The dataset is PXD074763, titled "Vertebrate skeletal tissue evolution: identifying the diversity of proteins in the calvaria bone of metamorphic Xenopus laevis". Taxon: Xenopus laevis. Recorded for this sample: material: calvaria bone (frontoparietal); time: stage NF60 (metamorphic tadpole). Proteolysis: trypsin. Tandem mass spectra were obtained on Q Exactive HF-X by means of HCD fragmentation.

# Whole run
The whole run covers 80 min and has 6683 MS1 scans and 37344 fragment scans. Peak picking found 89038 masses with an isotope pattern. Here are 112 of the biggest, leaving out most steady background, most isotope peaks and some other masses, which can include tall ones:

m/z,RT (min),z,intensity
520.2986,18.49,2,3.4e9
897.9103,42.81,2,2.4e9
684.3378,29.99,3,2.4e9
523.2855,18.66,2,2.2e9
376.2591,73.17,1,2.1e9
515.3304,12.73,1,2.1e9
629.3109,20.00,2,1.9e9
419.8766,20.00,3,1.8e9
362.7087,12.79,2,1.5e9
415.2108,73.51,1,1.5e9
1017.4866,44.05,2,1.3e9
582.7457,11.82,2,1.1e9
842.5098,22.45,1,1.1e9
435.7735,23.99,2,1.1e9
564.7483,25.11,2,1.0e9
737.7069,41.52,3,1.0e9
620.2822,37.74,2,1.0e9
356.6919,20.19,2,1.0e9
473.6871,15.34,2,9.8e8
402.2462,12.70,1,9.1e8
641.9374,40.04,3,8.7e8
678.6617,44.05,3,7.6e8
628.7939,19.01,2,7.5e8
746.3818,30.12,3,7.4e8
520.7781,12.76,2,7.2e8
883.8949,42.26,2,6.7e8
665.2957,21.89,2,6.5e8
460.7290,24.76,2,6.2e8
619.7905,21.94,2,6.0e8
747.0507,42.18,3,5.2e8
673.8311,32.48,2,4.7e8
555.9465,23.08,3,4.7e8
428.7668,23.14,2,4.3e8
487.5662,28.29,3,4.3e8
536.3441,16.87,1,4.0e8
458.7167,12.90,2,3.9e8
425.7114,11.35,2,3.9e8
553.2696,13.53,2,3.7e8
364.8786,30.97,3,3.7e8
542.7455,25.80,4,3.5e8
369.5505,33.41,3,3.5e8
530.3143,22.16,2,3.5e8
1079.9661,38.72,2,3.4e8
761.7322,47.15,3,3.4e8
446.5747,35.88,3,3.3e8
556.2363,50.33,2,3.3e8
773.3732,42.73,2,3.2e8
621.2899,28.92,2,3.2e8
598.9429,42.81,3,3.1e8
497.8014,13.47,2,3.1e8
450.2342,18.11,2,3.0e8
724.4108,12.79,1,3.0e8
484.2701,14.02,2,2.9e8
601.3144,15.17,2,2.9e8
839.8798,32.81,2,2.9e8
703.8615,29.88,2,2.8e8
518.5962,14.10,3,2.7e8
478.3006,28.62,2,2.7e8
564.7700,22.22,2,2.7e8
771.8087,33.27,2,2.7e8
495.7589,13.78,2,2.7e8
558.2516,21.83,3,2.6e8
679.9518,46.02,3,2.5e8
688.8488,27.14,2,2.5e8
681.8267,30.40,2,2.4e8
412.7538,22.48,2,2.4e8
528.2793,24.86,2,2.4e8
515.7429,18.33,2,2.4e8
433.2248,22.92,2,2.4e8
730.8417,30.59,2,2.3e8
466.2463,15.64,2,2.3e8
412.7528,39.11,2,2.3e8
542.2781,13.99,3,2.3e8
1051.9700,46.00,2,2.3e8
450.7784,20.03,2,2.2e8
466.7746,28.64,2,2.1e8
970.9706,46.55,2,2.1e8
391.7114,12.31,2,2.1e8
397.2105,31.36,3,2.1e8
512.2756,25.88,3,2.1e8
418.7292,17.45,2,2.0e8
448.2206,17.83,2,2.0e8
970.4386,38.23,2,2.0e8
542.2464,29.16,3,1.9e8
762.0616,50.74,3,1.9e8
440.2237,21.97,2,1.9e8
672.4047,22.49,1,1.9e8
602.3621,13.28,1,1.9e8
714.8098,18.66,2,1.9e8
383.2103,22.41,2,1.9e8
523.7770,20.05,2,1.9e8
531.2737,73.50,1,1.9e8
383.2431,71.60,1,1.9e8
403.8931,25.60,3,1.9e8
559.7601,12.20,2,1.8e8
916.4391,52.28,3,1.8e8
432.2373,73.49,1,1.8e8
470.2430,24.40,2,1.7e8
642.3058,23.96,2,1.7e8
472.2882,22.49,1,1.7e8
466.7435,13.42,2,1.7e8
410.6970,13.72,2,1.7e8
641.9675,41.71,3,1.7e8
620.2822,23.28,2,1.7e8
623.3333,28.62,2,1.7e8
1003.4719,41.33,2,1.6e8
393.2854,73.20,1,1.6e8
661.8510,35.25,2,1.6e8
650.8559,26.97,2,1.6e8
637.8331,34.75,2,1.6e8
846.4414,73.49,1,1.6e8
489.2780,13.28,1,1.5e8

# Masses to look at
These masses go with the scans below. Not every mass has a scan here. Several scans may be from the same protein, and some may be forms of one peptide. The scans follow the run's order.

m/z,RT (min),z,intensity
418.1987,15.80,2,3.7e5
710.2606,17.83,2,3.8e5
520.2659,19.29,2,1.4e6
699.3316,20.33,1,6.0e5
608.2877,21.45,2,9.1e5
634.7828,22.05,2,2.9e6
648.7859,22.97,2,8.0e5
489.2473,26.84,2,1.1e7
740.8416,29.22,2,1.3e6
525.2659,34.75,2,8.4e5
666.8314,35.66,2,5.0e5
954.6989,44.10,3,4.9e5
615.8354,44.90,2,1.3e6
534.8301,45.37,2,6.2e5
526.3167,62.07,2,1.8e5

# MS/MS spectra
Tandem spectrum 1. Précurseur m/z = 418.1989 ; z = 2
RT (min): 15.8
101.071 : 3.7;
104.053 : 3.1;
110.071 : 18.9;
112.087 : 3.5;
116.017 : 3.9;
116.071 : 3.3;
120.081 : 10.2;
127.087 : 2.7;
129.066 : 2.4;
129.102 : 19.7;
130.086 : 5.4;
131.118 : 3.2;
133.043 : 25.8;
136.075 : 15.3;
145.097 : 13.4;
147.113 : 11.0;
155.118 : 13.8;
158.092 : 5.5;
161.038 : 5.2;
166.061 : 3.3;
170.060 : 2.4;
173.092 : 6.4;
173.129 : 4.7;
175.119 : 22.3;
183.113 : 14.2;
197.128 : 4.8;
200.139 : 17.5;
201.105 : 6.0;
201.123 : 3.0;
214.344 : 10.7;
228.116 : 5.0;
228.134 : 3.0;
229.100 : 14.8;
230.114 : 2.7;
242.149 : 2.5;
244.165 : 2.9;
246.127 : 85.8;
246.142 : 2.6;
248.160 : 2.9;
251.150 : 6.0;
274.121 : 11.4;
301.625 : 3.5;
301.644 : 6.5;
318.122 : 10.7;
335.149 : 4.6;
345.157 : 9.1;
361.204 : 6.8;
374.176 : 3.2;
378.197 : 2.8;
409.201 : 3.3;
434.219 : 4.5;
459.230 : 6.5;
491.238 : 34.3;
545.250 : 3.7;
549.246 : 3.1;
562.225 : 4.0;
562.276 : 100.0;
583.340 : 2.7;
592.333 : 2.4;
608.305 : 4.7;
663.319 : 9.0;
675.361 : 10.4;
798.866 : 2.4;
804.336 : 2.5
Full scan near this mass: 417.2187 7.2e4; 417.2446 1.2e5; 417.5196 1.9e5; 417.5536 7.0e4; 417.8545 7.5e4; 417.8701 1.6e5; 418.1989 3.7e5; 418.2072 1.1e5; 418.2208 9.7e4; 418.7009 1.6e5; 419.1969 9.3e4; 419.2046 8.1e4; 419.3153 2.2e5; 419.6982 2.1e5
Candidate: C(cam)LAGVC(cam)R (prob. 0.99)
Ion assignments:
y1: 175.119
y2: 335.149
y3: 434.219
y4: 491.238
y5: 562.276
y6: 675.361
b2: 274.121
b3: 345.157
y1-NH3: 158.092
y2-NH3: 318.122
y5-NH3: 545.250
a1: 133.043
internal-AG-CO: 101.071
internal-AG: 129.066
internal-AGV: 228.134
internal-LAG: 242.149
imm(R-NH3): 112.087

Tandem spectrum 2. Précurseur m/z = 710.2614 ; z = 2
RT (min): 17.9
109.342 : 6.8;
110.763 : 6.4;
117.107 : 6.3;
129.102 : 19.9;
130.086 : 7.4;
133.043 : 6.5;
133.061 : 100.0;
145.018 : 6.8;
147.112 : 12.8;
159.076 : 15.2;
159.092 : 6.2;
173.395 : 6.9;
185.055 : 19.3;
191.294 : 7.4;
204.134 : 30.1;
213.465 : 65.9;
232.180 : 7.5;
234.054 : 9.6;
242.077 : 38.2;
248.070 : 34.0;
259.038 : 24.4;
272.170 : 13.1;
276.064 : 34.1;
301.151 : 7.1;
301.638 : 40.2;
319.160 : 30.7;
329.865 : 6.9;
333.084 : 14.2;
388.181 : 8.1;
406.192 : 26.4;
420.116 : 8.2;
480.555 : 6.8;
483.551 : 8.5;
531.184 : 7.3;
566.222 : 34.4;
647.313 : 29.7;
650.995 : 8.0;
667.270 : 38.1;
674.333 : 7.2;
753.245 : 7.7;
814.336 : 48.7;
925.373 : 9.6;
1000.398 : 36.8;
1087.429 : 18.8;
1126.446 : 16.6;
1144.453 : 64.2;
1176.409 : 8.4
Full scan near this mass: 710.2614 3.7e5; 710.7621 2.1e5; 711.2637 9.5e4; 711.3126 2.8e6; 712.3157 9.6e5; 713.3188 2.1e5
Candidate: DC(cam)GSGEFTC(cam)SN(deam)GK (prob. 0.99)
Ion assignments:
y1: 147.112
y2: 204.134
y3: 319.160
y4: 406.192
y5: 566.222
y6: 667.270
y7: 814.336
y9: 1000.398
y10: 1087.429
y11: 1144.453
b2: 276.064
b3: 333.084
b4: 420.116
b7: 753.245
y1-H2O: 129.102
y1-NH3: 130.086
y3-H2O: 301.151
y4-H2O: 388.181
y8-H2O: 925.373
y11-H2O: 1126.446
a2: 248.070
imm(C(cam)): 133.043

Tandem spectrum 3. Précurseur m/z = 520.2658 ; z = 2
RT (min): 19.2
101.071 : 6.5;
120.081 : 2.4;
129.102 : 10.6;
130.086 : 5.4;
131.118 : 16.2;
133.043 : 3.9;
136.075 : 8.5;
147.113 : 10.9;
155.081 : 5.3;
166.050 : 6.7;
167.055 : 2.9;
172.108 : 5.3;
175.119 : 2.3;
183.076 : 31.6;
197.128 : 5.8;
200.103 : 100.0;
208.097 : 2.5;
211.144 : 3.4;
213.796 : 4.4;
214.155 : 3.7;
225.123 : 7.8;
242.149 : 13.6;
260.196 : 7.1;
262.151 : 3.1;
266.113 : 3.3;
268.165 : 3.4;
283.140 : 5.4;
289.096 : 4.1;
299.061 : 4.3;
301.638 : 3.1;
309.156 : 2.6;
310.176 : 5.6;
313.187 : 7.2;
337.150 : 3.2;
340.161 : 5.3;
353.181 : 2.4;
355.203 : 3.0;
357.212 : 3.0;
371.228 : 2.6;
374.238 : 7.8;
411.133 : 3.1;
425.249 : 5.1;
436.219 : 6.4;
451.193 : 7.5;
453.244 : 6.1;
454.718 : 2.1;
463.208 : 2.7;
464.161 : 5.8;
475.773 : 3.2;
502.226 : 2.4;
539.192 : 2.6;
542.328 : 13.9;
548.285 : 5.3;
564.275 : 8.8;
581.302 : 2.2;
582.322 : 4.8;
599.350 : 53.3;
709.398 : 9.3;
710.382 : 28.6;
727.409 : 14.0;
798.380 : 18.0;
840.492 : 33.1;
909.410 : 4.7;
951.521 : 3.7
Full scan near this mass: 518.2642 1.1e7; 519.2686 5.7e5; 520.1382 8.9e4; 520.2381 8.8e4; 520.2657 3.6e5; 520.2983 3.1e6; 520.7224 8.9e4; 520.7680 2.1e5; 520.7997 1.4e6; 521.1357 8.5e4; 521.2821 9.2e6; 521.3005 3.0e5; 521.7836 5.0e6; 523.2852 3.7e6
Candidate: LQSYC(cam)QLK (prob. 0.95)
Ion assignments:
y1: 147.113
y2: 260.196
y4: 548.285
y6: 798.380
b2: 242.149
y1-H2O: 129.102
y1-NH3: 130.086
y3-NH3: 371.228
y7-NH3: 909.410
y7-H2O++: 454.718
b2-NH3: 225.123
a2: 214.155
imm(Q): 101.071
imm(C(cam)): 133.043
imm(Y): 136.075
Likely co-fragmented peptide: AQIQGPANIK (2+, m/z 520.30): b2 200.103, b3 313.187, y3 374.238, y5 542.328, y6 599.350, y7 727.409, y8 840.492

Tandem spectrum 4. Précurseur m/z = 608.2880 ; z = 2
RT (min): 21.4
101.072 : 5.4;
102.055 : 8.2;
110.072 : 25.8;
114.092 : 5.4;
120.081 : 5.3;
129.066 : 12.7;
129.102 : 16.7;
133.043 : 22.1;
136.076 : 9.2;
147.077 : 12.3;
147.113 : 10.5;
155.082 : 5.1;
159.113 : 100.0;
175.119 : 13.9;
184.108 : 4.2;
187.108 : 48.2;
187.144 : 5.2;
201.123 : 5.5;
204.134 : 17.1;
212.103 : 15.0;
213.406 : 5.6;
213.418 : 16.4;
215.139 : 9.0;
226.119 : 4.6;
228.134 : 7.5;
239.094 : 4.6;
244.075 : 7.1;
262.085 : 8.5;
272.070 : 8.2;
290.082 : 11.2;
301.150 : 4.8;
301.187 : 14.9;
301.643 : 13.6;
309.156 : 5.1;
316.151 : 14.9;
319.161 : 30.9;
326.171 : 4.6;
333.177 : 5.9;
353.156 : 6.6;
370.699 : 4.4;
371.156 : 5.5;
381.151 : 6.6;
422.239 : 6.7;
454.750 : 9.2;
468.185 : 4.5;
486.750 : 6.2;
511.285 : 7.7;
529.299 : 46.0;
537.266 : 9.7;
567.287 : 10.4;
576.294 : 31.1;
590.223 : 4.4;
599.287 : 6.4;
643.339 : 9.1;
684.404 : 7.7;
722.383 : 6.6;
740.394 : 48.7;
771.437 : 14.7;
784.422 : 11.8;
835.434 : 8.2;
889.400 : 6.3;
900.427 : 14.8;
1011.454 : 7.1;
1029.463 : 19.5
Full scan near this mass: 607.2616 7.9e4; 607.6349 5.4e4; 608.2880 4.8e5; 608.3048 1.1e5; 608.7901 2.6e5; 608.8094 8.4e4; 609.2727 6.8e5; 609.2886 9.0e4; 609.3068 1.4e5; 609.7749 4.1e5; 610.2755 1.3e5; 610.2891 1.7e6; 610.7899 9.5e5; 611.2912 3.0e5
Candidate: SVEC(cam)PNPLN(deam)GK (prob. 0.99)
Ion assignments:
y1: 147.113
y2: 204.134
y3: 319.161
y5: 529.299
y6: 643.339
y7: 740.394
y7++: 370.699
y8: 900.427
y9: 1029.463
b2: 187.108
b3: 316.151
y1-H2O: 129.102
y3-H2O: 301.150
y9-H2O: 1011.454
a2: 159.113
p-H2O++: 599.287
internal-PN-CO: 184.108
internal-PN: 212.103
internal-EC(cam)-CO: 262.085
internal-EC(cam)-H2O: 272.070
internal-EC(cam): 290.082
internal-PNP: 309.156
internal-PLN(deam): 326.171
internal-PNPL: 422.239
internal-PNPLN(deam): 537.266
imm(E): 102.055
imm(C(cam)): 133.043

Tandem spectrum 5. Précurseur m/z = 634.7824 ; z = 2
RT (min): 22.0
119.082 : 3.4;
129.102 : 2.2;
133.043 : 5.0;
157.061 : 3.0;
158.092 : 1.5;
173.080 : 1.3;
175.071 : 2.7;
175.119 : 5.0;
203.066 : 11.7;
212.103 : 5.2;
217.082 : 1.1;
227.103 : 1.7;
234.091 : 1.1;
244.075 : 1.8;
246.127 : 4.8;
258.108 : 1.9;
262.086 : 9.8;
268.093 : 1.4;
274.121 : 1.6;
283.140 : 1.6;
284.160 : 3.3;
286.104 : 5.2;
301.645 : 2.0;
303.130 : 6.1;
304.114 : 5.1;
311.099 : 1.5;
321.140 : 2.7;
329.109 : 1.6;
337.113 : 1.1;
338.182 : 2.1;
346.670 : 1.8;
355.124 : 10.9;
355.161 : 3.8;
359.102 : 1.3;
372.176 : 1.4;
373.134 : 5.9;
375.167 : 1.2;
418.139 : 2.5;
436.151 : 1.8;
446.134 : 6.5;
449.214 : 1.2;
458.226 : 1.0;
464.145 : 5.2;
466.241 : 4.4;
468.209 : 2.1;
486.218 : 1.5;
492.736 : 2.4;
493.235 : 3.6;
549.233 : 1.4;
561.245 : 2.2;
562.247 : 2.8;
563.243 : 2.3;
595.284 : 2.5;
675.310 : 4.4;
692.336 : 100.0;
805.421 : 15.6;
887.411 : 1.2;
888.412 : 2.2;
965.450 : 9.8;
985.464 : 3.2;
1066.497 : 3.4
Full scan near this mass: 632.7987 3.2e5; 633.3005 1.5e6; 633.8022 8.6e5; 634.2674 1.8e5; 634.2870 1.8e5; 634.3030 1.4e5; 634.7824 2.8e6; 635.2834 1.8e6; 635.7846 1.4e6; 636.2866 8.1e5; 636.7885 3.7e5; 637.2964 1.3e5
Candidate: SDTC(cam)IPEQYR (prob. 0.99)
Ion assignments:
y1: 175.119
y2: 338.182
y3: 466.241
y4: 595.284
y5: 692.336
y5++: 346.670
y6: 805.421
y7: 965.450
y8: 1066.497
b2: 203.066
b3: 304.114
b4: 464.145
y1-NH3: 158.092
y3-NH3: 449.214
y5-NH3: 675.310
b3-H2O: 286.104
b4-H2O: 446.134
a2: 175.071
a4: 436.151
internal-DT: 217.082
internal-PE: 227.103
internal-TC(cam)-CO: 234.091
internal-TC(cam)-H2O: 244.075
internal-C(cam)I-CO: 246.127
internal-EQ: 258.108
internal-TC(cam): 262.086
internal-C(cam)I: 274.121
internal-PEQ: 355.161
internal-TC(cam)I: 375.167
imm(C(cam)): 133.043

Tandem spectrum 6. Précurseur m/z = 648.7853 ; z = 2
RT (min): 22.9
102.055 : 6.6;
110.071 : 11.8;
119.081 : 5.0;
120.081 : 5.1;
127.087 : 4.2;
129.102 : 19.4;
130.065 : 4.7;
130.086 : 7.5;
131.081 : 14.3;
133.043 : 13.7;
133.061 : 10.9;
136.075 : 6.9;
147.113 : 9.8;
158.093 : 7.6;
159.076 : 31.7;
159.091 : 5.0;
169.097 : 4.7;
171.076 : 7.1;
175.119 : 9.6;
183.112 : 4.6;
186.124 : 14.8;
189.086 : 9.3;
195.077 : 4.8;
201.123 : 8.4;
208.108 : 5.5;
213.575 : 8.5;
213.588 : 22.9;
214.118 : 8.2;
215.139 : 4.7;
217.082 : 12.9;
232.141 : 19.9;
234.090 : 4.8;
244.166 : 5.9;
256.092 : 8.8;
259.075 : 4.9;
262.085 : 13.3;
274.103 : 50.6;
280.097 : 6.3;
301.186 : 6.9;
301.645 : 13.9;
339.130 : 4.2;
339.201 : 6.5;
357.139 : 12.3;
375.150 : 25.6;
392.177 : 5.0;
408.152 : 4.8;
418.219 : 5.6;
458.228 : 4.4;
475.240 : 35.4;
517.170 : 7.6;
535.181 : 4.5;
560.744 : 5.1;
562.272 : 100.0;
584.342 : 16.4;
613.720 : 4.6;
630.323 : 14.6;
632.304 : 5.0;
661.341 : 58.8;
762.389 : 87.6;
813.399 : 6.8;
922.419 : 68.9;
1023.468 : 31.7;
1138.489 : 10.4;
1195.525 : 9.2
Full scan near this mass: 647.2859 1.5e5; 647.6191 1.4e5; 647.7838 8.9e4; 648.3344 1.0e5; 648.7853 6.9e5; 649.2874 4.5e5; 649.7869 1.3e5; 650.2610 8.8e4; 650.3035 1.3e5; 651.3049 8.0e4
Candidate: TGDTC(cam)TVSGWGR (prob. 0.99)
Ion assignments:
y1: 175.119
y2: 232.141
y3: 418.219
y4: 475.240
y5: 562.272
y6: 661.341
y7: 762.389
y8: 922.419
y9: 1023.468
y10: 1138.489
y11: 1195.525
b2: 159.076
b3: 274.103
b4: 375.150
b5: 535.181
y1-NH3: 158.093
y10-H2O++: 560.744
b3-H2O: 256.092
b4-H2O: 357.139
b5-H2O: 517.170
a2: 131.081
internal-TV-H2O: 183.112
internal-DT-CO: 189.086
internal-TV: 201.123
internal-DT: 217.082
internal-TC(cam)-CO: 234.090
internal-TC(cam): 262.085
imm(C(cam)): 133.043
imm(W): 159.091

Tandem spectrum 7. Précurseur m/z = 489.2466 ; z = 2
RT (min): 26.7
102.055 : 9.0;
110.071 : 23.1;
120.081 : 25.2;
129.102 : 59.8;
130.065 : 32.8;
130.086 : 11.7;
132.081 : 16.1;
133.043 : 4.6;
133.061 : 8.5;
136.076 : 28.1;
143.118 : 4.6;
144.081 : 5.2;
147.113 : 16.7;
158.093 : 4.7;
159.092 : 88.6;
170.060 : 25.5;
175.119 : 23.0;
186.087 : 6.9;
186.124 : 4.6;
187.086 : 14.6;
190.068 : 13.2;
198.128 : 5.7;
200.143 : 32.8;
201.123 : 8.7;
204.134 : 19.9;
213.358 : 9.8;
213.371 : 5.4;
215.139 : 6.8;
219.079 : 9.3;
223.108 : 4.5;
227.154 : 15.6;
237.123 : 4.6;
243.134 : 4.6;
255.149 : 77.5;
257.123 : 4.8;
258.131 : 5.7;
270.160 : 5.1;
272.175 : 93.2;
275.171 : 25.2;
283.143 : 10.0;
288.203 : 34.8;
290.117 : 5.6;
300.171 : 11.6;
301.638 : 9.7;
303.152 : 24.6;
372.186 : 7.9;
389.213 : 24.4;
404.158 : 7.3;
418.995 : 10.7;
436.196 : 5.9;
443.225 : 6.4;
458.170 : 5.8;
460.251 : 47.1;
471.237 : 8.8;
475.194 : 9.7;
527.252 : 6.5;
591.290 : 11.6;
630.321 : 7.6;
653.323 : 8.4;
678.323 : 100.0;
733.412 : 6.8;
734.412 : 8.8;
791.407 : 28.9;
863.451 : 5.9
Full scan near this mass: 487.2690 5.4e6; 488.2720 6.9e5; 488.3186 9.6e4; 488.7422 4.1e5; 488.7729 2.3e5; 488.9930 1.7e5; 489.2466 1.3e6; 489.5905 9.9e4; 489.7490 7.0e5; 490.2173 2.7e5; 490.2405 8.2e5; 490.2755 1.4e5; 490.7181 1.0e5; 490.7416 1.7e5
Candidate: WLMASNQK (prob. 0.85); something else (prob. 0.15)
Ion assignments:
y1: 147.113
y2: 275.171
y3: 389.213
y6: 678.323
y7: 791.407
b2: 300.171
y1-H2O: 129.102
y1-NH3: 130.086
y3-NH3: 372.186
a2: 272.175
internal-MAS: 290.117
internal-MASN: 404.158
imm(W): 159.092

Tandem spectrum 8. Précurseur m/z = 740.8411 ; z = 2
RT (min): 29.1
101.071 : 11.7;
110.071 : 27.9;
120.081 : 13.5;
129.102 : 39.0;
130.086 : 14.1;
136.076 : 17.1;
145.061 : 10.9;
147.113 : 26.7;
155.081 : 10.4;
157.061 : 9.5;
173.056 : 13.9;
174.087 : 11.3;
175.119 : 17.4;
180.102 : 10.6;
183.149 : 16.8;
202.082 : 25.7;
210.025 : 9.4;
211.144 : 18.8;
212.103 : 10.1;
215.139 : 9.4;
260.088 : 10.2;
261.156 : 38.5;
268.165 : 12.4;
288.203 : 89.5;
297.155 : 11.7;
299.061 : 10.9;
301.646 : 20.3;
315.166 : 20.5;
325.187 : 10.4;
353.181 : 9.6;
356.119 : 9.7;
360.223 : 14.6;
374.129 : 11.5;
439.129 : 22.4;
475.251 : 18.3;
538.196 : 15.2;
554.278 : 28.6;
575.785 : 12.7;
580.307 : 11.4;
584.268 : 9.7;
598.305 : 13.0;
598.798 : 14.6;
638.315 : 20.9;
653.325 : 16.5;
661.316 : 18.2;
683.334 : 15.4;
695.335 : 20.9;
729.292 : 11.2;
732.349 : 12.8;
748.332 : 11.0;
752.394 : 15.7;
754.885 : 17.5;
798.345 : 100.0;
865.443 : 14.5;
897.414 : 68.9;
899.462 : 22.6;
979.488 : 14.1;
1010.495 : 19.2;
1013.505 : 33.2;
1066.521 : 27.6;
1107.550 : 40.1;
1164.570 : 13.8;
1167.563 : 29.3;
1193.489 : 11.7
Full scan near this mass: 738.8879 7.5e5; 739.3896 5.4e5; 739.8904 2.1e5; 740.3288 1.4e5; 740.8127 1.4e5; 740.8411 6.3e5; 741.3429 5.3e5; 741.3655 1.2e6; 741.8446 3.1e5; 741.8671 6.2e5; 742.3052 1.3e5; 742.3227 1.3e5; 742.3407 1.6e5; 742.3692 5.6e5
Candidate: GDSGGPLVC(cam)YDVNK (prob. 0.99)
Ion assignments:
y1: 147.113
y2: 261.156
y3: 360.223
y4: 475.251
y5: 638.315
y6: 798.345
y7: 897.414
y8: 1010.495
y9: 1107.550
y9++: 554.278
y10: 1164.570
b2: 173.056
b3: 260.088
b5: 374.129
b7: 584.268
b8: 683.334
y1-H2O: 129.102
y1-NH3: 130.086
b5-H2O: 356.119
a2: 145.061
internal-SGG: 202.082
internal-GGP: 212.103
internal-GPL: 268.165
internal-GGPL: 325.187
internal-C(cam)YD: 439.129
internal-VC(cam)YD: 538.196
internal-PLVC(cam)YD: 748.332
imm(Y): 136.076

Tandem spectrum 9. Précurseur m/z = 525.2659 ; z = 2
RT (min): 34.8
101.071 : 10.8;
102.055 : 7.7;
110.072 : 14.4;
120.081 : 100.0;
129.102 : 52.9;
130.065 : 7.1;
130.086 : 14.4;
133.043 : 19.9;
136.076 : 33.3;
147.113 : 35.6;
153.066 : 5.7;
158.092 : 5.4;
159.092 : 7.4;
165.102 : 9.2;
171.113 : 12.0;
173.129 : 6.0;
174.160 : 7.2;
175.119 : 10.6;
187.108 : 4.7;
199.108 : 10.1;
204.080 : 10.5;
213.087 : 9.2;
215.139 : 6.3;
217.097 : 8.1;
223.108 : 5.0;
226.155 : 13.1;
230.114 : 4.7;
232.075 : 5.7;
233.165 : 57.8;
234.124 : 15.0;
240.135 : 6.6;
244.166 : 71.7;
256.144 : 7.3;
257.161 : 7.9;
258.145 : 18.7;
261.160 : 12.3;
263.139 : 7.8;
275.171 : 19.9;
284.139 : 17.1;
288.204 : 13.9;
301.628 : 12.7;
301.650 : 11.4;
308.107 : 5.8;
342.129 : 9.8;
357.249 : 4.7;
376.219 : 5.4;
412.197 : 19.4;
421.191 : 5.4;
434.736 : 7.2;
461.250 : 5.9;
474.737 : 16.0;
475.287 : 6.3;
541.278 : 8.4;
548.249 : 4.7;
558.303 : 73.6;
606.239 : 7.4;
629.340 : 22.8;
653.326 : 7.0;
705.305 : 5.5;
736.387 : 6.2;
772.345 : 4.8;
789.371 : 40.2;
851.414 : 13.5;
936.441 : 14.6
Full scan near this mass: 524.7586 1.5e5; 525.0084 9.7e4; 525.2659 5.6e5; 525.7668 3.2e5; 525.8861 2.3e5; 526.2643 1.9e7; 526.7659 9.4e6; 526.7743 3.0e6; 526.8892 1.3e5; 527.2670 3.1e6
Candidate: IFC(cam)APWQK (prob. 0.99)
Ion assignments:
y1: 147.113
y2: 275.171
y3: 461.250
y4: 558.303
y5: 629.340
y6: 789.371
y7: 936.441
b2: 261.160
b3: 421.191
y1-H2O: 129.102
y1-NH3: 130.086
y2-H2O: 257.161
y2-NH3: 258.145
y4-NH3: 541.278
y6-NH3: 772.345
a2: 233.165
internal-C(cam)A-CO: 204.080
internal-C(cam)A: 232.075
internal-PW-CO: 256.144
internal-PW: 284.139
internal-FC(cam): 308.107
internal-PWQ: 412.197
imm(Q): 101.071
imm(F): 120.081
imm(C(cam)): 133.043
imm(W): 159.092

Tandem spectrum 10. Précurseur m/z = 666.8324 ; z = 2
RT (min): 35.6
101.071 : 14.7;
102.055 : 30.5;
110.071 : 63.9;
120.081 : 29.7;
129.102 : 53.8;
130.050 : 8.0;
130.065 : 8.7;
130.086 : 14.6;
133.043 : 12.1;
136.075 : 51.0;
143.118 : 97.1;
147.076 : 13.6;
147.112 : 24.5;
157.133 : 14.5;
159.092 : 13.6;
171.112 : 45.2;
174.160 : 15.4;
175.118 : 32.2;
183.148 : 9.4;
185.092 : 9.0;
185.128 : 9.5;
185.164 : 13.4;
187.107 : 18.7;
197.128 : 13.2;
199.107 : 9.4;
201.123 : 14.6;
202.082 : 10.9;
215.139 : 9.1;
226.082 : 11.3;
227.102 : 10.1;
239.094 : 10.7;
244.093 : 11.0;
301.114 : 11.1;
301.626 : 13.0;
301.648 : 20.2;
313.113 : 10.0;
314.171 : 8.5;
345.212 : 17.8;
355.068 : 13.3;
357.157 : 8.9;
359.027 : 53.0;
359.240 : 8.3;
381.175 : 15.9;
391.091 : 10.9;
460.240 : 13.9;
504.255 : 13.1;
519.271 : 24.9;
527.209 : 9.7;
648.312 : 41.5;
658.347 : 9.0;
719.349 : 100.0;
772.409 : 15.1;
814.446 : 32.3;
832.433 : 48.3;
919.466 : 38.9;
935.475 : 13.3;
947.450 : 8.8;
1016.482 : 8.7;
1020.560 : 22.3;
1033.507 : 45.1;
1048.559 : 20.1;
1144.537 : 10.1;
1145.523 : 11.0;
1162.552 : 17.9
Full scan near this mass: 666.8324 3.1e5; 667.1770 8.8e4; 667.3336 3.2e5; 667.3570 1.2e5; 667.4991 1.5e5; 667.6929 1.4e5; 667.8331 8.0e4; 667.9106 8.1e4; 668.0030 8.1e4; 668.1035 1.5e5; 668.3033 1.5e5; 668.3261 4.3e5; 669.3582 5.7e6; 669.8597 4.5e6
Candidate: GLENSLAEC(cam)ALR (prob. 0.99)
Ion assignments:
y1: 175.118
y3: 359.240
y4: 519.271
y5: 648.312
y6: 719.349
y7: 832.433
y8: 919.466
y8++: 460.240
y9: 1033.507
y10: 1162.552
b2: 171.112
y9-NH3: 1016.482
y10-H2O: 1144.537
y10-NH3: 1145.523
a2: 143.118
internal-LAE: 314.171
imm(E): 102.055
imm(C(cam)): 133.043
Likely co-fragmented peptide: RPVAFSNYIHPVC(cam)LPTK (3+, m/z 667.02): y1 147.112, y3 345.212, b7 772.409, y7 814.446, b8 935.475, b9 1048.559

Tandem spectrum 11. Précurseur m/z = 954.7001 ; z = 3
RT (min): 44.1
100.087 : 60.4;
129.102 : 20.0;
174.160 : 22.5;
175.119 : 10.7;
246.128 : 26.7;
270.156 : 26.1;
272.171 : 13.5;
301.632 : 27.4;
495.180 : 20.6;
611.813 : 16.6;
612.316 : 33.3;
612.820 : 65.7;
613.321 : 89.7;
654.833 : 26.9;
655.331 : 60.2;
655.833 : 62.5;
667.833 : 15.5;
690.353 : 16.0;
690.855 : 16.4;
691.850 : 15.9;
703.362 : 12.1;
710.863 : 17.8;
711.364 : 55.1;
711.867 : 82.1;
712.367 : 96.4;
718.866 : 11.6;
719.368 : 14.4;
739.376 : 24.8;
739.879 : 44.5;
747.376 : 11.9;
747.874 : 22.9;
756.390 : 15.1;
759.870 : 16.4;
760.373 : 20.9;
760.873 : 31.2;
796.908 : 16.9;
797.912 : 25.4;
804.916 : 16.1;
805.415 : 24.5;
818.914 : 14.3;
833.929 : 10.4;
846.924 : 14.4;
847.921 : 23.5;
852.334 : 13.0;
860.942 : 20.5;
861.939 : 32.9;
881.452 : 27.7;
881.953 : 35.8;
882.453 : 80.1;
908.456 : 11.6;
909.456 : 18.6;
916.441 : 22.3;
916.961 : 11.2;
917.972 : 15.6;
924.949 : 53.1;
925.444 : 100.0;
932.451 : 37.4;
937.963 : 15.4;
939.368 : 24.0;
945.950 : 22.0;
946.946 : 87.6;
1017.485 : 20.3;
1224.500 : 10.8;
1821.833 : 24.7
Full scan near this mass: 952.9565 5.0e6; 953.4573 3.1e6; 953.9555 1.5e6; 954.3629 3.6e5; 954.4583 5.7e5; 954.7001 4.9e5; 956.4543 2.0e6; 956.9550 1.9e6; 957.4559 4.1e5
Candidate: C(cam)IPSDLAC(cam)DSENDC(cam)GDLSDELC(cam)C(cam)R at M+1 (prob. 0.60); something else (prob. 0.40)
Ion assignments:
y1: 175.119
y3: 495.180
y6: 852.334
y7: 939.368
y10: 1224.500
a2: 246.128

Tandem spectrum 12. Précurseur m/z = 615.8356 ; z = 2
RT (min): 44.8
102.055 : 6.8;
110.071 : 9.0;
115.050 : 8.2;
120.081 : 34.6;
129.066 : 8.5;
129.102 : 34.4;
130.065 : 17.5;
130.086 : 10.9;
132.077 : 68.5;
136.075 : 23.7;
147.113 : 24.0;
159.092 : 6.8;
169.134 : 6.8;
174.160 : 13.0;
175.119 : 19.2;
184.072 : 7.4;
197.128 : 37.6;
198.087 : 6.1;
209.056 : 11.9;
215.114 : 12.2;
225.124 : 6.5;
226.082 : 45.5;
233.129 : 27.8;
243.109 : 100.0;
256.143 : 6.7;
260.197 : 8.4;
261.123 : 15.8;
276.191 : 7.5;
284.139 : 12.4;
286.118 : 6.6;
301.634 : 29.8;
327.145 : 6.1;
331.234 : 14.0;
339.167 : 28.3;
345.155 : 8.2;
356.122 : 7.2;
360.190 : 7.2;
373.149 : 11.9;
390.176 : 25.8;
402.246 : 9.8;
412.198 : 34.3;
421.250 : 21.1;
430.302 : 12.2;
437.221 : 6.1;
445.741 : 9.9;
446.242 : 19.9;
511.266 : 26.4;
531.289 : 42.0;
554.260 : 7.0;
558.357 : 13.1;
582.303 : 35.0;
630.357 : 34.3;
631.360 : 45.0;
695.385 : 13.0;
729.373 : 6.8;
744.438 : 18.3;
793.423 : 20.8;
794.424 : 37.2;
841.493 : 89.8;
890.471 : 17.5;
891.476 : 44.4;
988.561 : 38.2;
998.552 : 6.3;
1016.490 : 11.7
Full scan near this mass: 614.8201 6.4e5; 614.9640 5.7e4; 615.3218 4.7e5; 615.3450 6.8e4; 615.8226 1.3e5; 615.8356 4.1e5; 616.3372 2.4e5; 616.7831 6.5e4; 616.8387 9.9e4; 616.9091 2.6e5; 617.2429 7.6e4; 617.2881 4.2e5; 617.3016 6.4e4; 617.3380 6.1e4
Candidate: NQFPWQVAIK (prob. 0.99)
Ion assignments:
y1: 147.113
y2: 260.197
y3: 331.234
y4: 430.302
y5: 558.357
y6: 744.438
y7: 841.493
y7++: 421.250
y8: 988.561
b2: 243.109
b3: 390.176
y1-H2O: 129.102
y1-NH3: 130.086
b2-NH3: 226.082
b3-NH3: 373.149
a2: 215.114
internal-PWQ: 412.198
internal-PWQV: 511.266
internal-PWQVA: 582.303
internal-PWQVAI: 695.385
imm(F): 120.081
imm(W): 159.092

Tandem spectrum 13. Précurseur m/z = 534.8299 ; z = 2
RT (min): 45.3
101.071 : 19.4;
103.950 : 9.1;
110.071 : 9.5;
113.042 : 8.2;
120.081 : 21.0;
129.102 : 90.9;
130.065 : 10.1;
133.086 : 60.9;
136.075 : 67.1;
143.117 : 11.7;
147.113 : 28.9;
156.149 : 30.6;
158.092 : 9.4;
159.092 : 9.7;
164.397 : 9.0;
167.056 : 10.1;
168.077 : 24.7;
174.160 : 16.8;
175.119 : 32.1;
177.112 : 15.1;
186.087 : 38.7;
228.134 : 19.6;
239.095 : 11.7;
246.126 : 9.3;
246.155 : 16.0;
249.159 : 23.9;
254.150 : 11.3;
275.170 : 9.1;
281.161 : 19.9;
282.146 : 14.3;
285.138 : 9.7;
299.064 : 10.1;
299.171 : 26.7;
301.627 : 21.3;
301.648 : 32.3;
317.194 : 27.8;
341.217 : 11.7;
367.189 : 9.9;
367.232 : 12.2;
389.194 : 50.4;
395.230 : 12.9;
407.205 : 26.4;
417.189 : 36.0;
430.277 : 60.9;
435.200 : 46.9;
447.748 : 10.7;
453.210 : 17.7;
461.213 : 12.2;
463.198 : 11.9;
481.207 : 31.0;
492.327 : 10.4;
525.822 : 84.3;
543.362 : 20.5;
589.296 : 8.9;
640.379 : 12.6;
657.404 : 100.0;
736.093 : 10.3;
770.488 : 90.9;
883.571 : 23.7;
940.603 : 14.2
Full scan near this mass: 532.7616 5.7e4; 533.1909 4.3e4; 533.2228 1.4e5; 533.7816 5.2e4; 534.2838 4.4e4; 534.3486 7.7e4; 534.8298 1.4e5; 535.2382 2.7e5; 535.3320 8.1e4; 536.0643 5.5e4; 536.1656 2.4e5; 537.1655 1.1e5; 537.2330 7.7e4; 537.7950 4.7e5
Candidate: QGILNILAAR (prob. 0.99)
Ion assignments:
y1: 175.119
y2: 246.155
y3: 317.194
y4: 430.277
y5: 543.362
y6: 657.404
y7: 770.488
y8: 883.571
b2: 186.087
b3: 299.171
y6-NH3: 640.379
b2-H2O: 168.077
b3-H2O: 281.161
b3-NH3: 282.146
b4-NH3: 395.230
a1: 101.071
a2: 158.092
p-H2O++: 525.822
internal-LN: 228.134
internal-ILN: 341.217

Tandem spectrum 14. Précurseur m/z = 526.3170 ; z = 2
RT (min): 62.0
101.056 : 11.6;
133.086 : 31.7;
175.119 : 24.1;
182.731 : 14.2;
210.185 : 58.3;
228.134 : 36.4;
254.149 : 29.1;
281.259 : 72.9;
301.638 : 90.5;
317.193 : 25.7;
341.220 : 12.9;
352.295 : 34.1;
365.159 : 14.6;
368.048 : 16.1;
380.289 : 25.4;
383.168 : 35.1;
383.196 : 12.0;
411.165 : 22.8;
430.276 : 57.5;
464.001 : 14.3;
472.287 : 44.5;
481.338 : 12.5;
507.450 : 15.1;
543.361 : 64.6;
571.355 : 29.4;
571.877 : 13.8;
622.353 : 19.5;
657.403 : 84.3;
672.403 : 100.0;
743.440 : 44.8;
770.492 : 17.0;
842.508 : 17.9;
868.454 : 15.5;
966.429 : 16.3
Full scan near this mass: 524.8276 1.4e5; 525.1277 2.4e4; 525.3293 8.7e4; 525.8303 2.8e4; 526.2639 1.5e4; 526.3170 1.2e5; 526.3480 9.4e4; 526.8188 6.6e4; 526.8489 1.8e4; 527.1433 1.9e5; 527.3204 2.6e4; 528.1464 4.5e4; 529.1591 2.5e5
Relative to scan 13, this peptide measures about 17.03 Da lighter. Shared peaks include that scan's y1, y3, y4, y5, y6 and y7.
Candidate: (pyro)-QGILNILAAR (prob. 0.99)
Ion assignments:
y1: 175.119
y3: 317.193
y4: 430.276
y5: 543.361
y6: 657.403
y7: 770.492
b6: 622.353
a3: 254.149
internal-ILN: 341.220

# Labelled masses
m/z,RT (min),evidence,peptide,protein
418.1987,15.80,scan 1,C(cam)LAGVC(cam)R,Complement factor I (A0A974I0C0)
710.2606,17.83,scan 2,DC(cam)GSGEFTC(cam)SN(deam)GK,Complement factor I (A0A974I0C0)
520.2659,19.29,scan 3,LQSYC(cam)QLK,Complement factor I (A0A974I0C0)
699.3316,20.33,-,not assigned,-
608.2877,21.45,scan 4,SVEC(cam)PNPLN(deam)GK,Complement factor I (A0A974I0C0)
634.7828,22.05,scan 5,SDTC(cam)IPEQYR,Complement factor I (A0A974I0C0)
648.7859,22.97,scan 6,TGDTC(cam)TVSGWGR,Complement factor I (A0A974I0C0)
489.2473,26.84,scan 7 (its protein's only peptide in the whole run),WLMASNQK,Voltage-dependent calcium channel gamma-6 subunit (A0A8J1LDQ1) (rests on one peptide)
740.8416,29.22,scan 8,GDSGGPLVC(cam)YDVNK,Complement factor I (A0A974I0C0)
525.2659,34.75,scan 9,IFC(cam)APWQK,Complement factor I (A0A974I0C0)
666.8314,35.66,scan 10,GLENSLAEC(cam)ALR,a variant or close relative of Complement factor I (A0A974I0C0)
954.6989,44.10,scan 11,C(cam)IPSDLAC(cam)DSENDC(cam)GDLSDELC(cam)C(cam)R at M+1 (uncertain),"Complement factor I (A0A974I0C0), if the peptide is right"
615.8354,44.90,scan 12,NQFPWQVAIK,Complement factor I (A0A974I0C0)
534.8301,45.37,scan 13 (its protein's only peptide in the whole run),QGILNILAAR,cd9.L (rests on one peptide)
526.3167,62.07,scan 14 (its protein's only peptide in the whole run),(pyro)-QGILNILAAR,cd9.L (rests on one peptide)

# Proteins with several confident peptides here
- Scans 1, 2, 3, 4, 5, 6, 8, 9, 10 and 12: 10 peptides of Complement factor I (XELAEV_18009350mg, A0A974I0C0) or of its close relatives. Scan 11 may belong here too.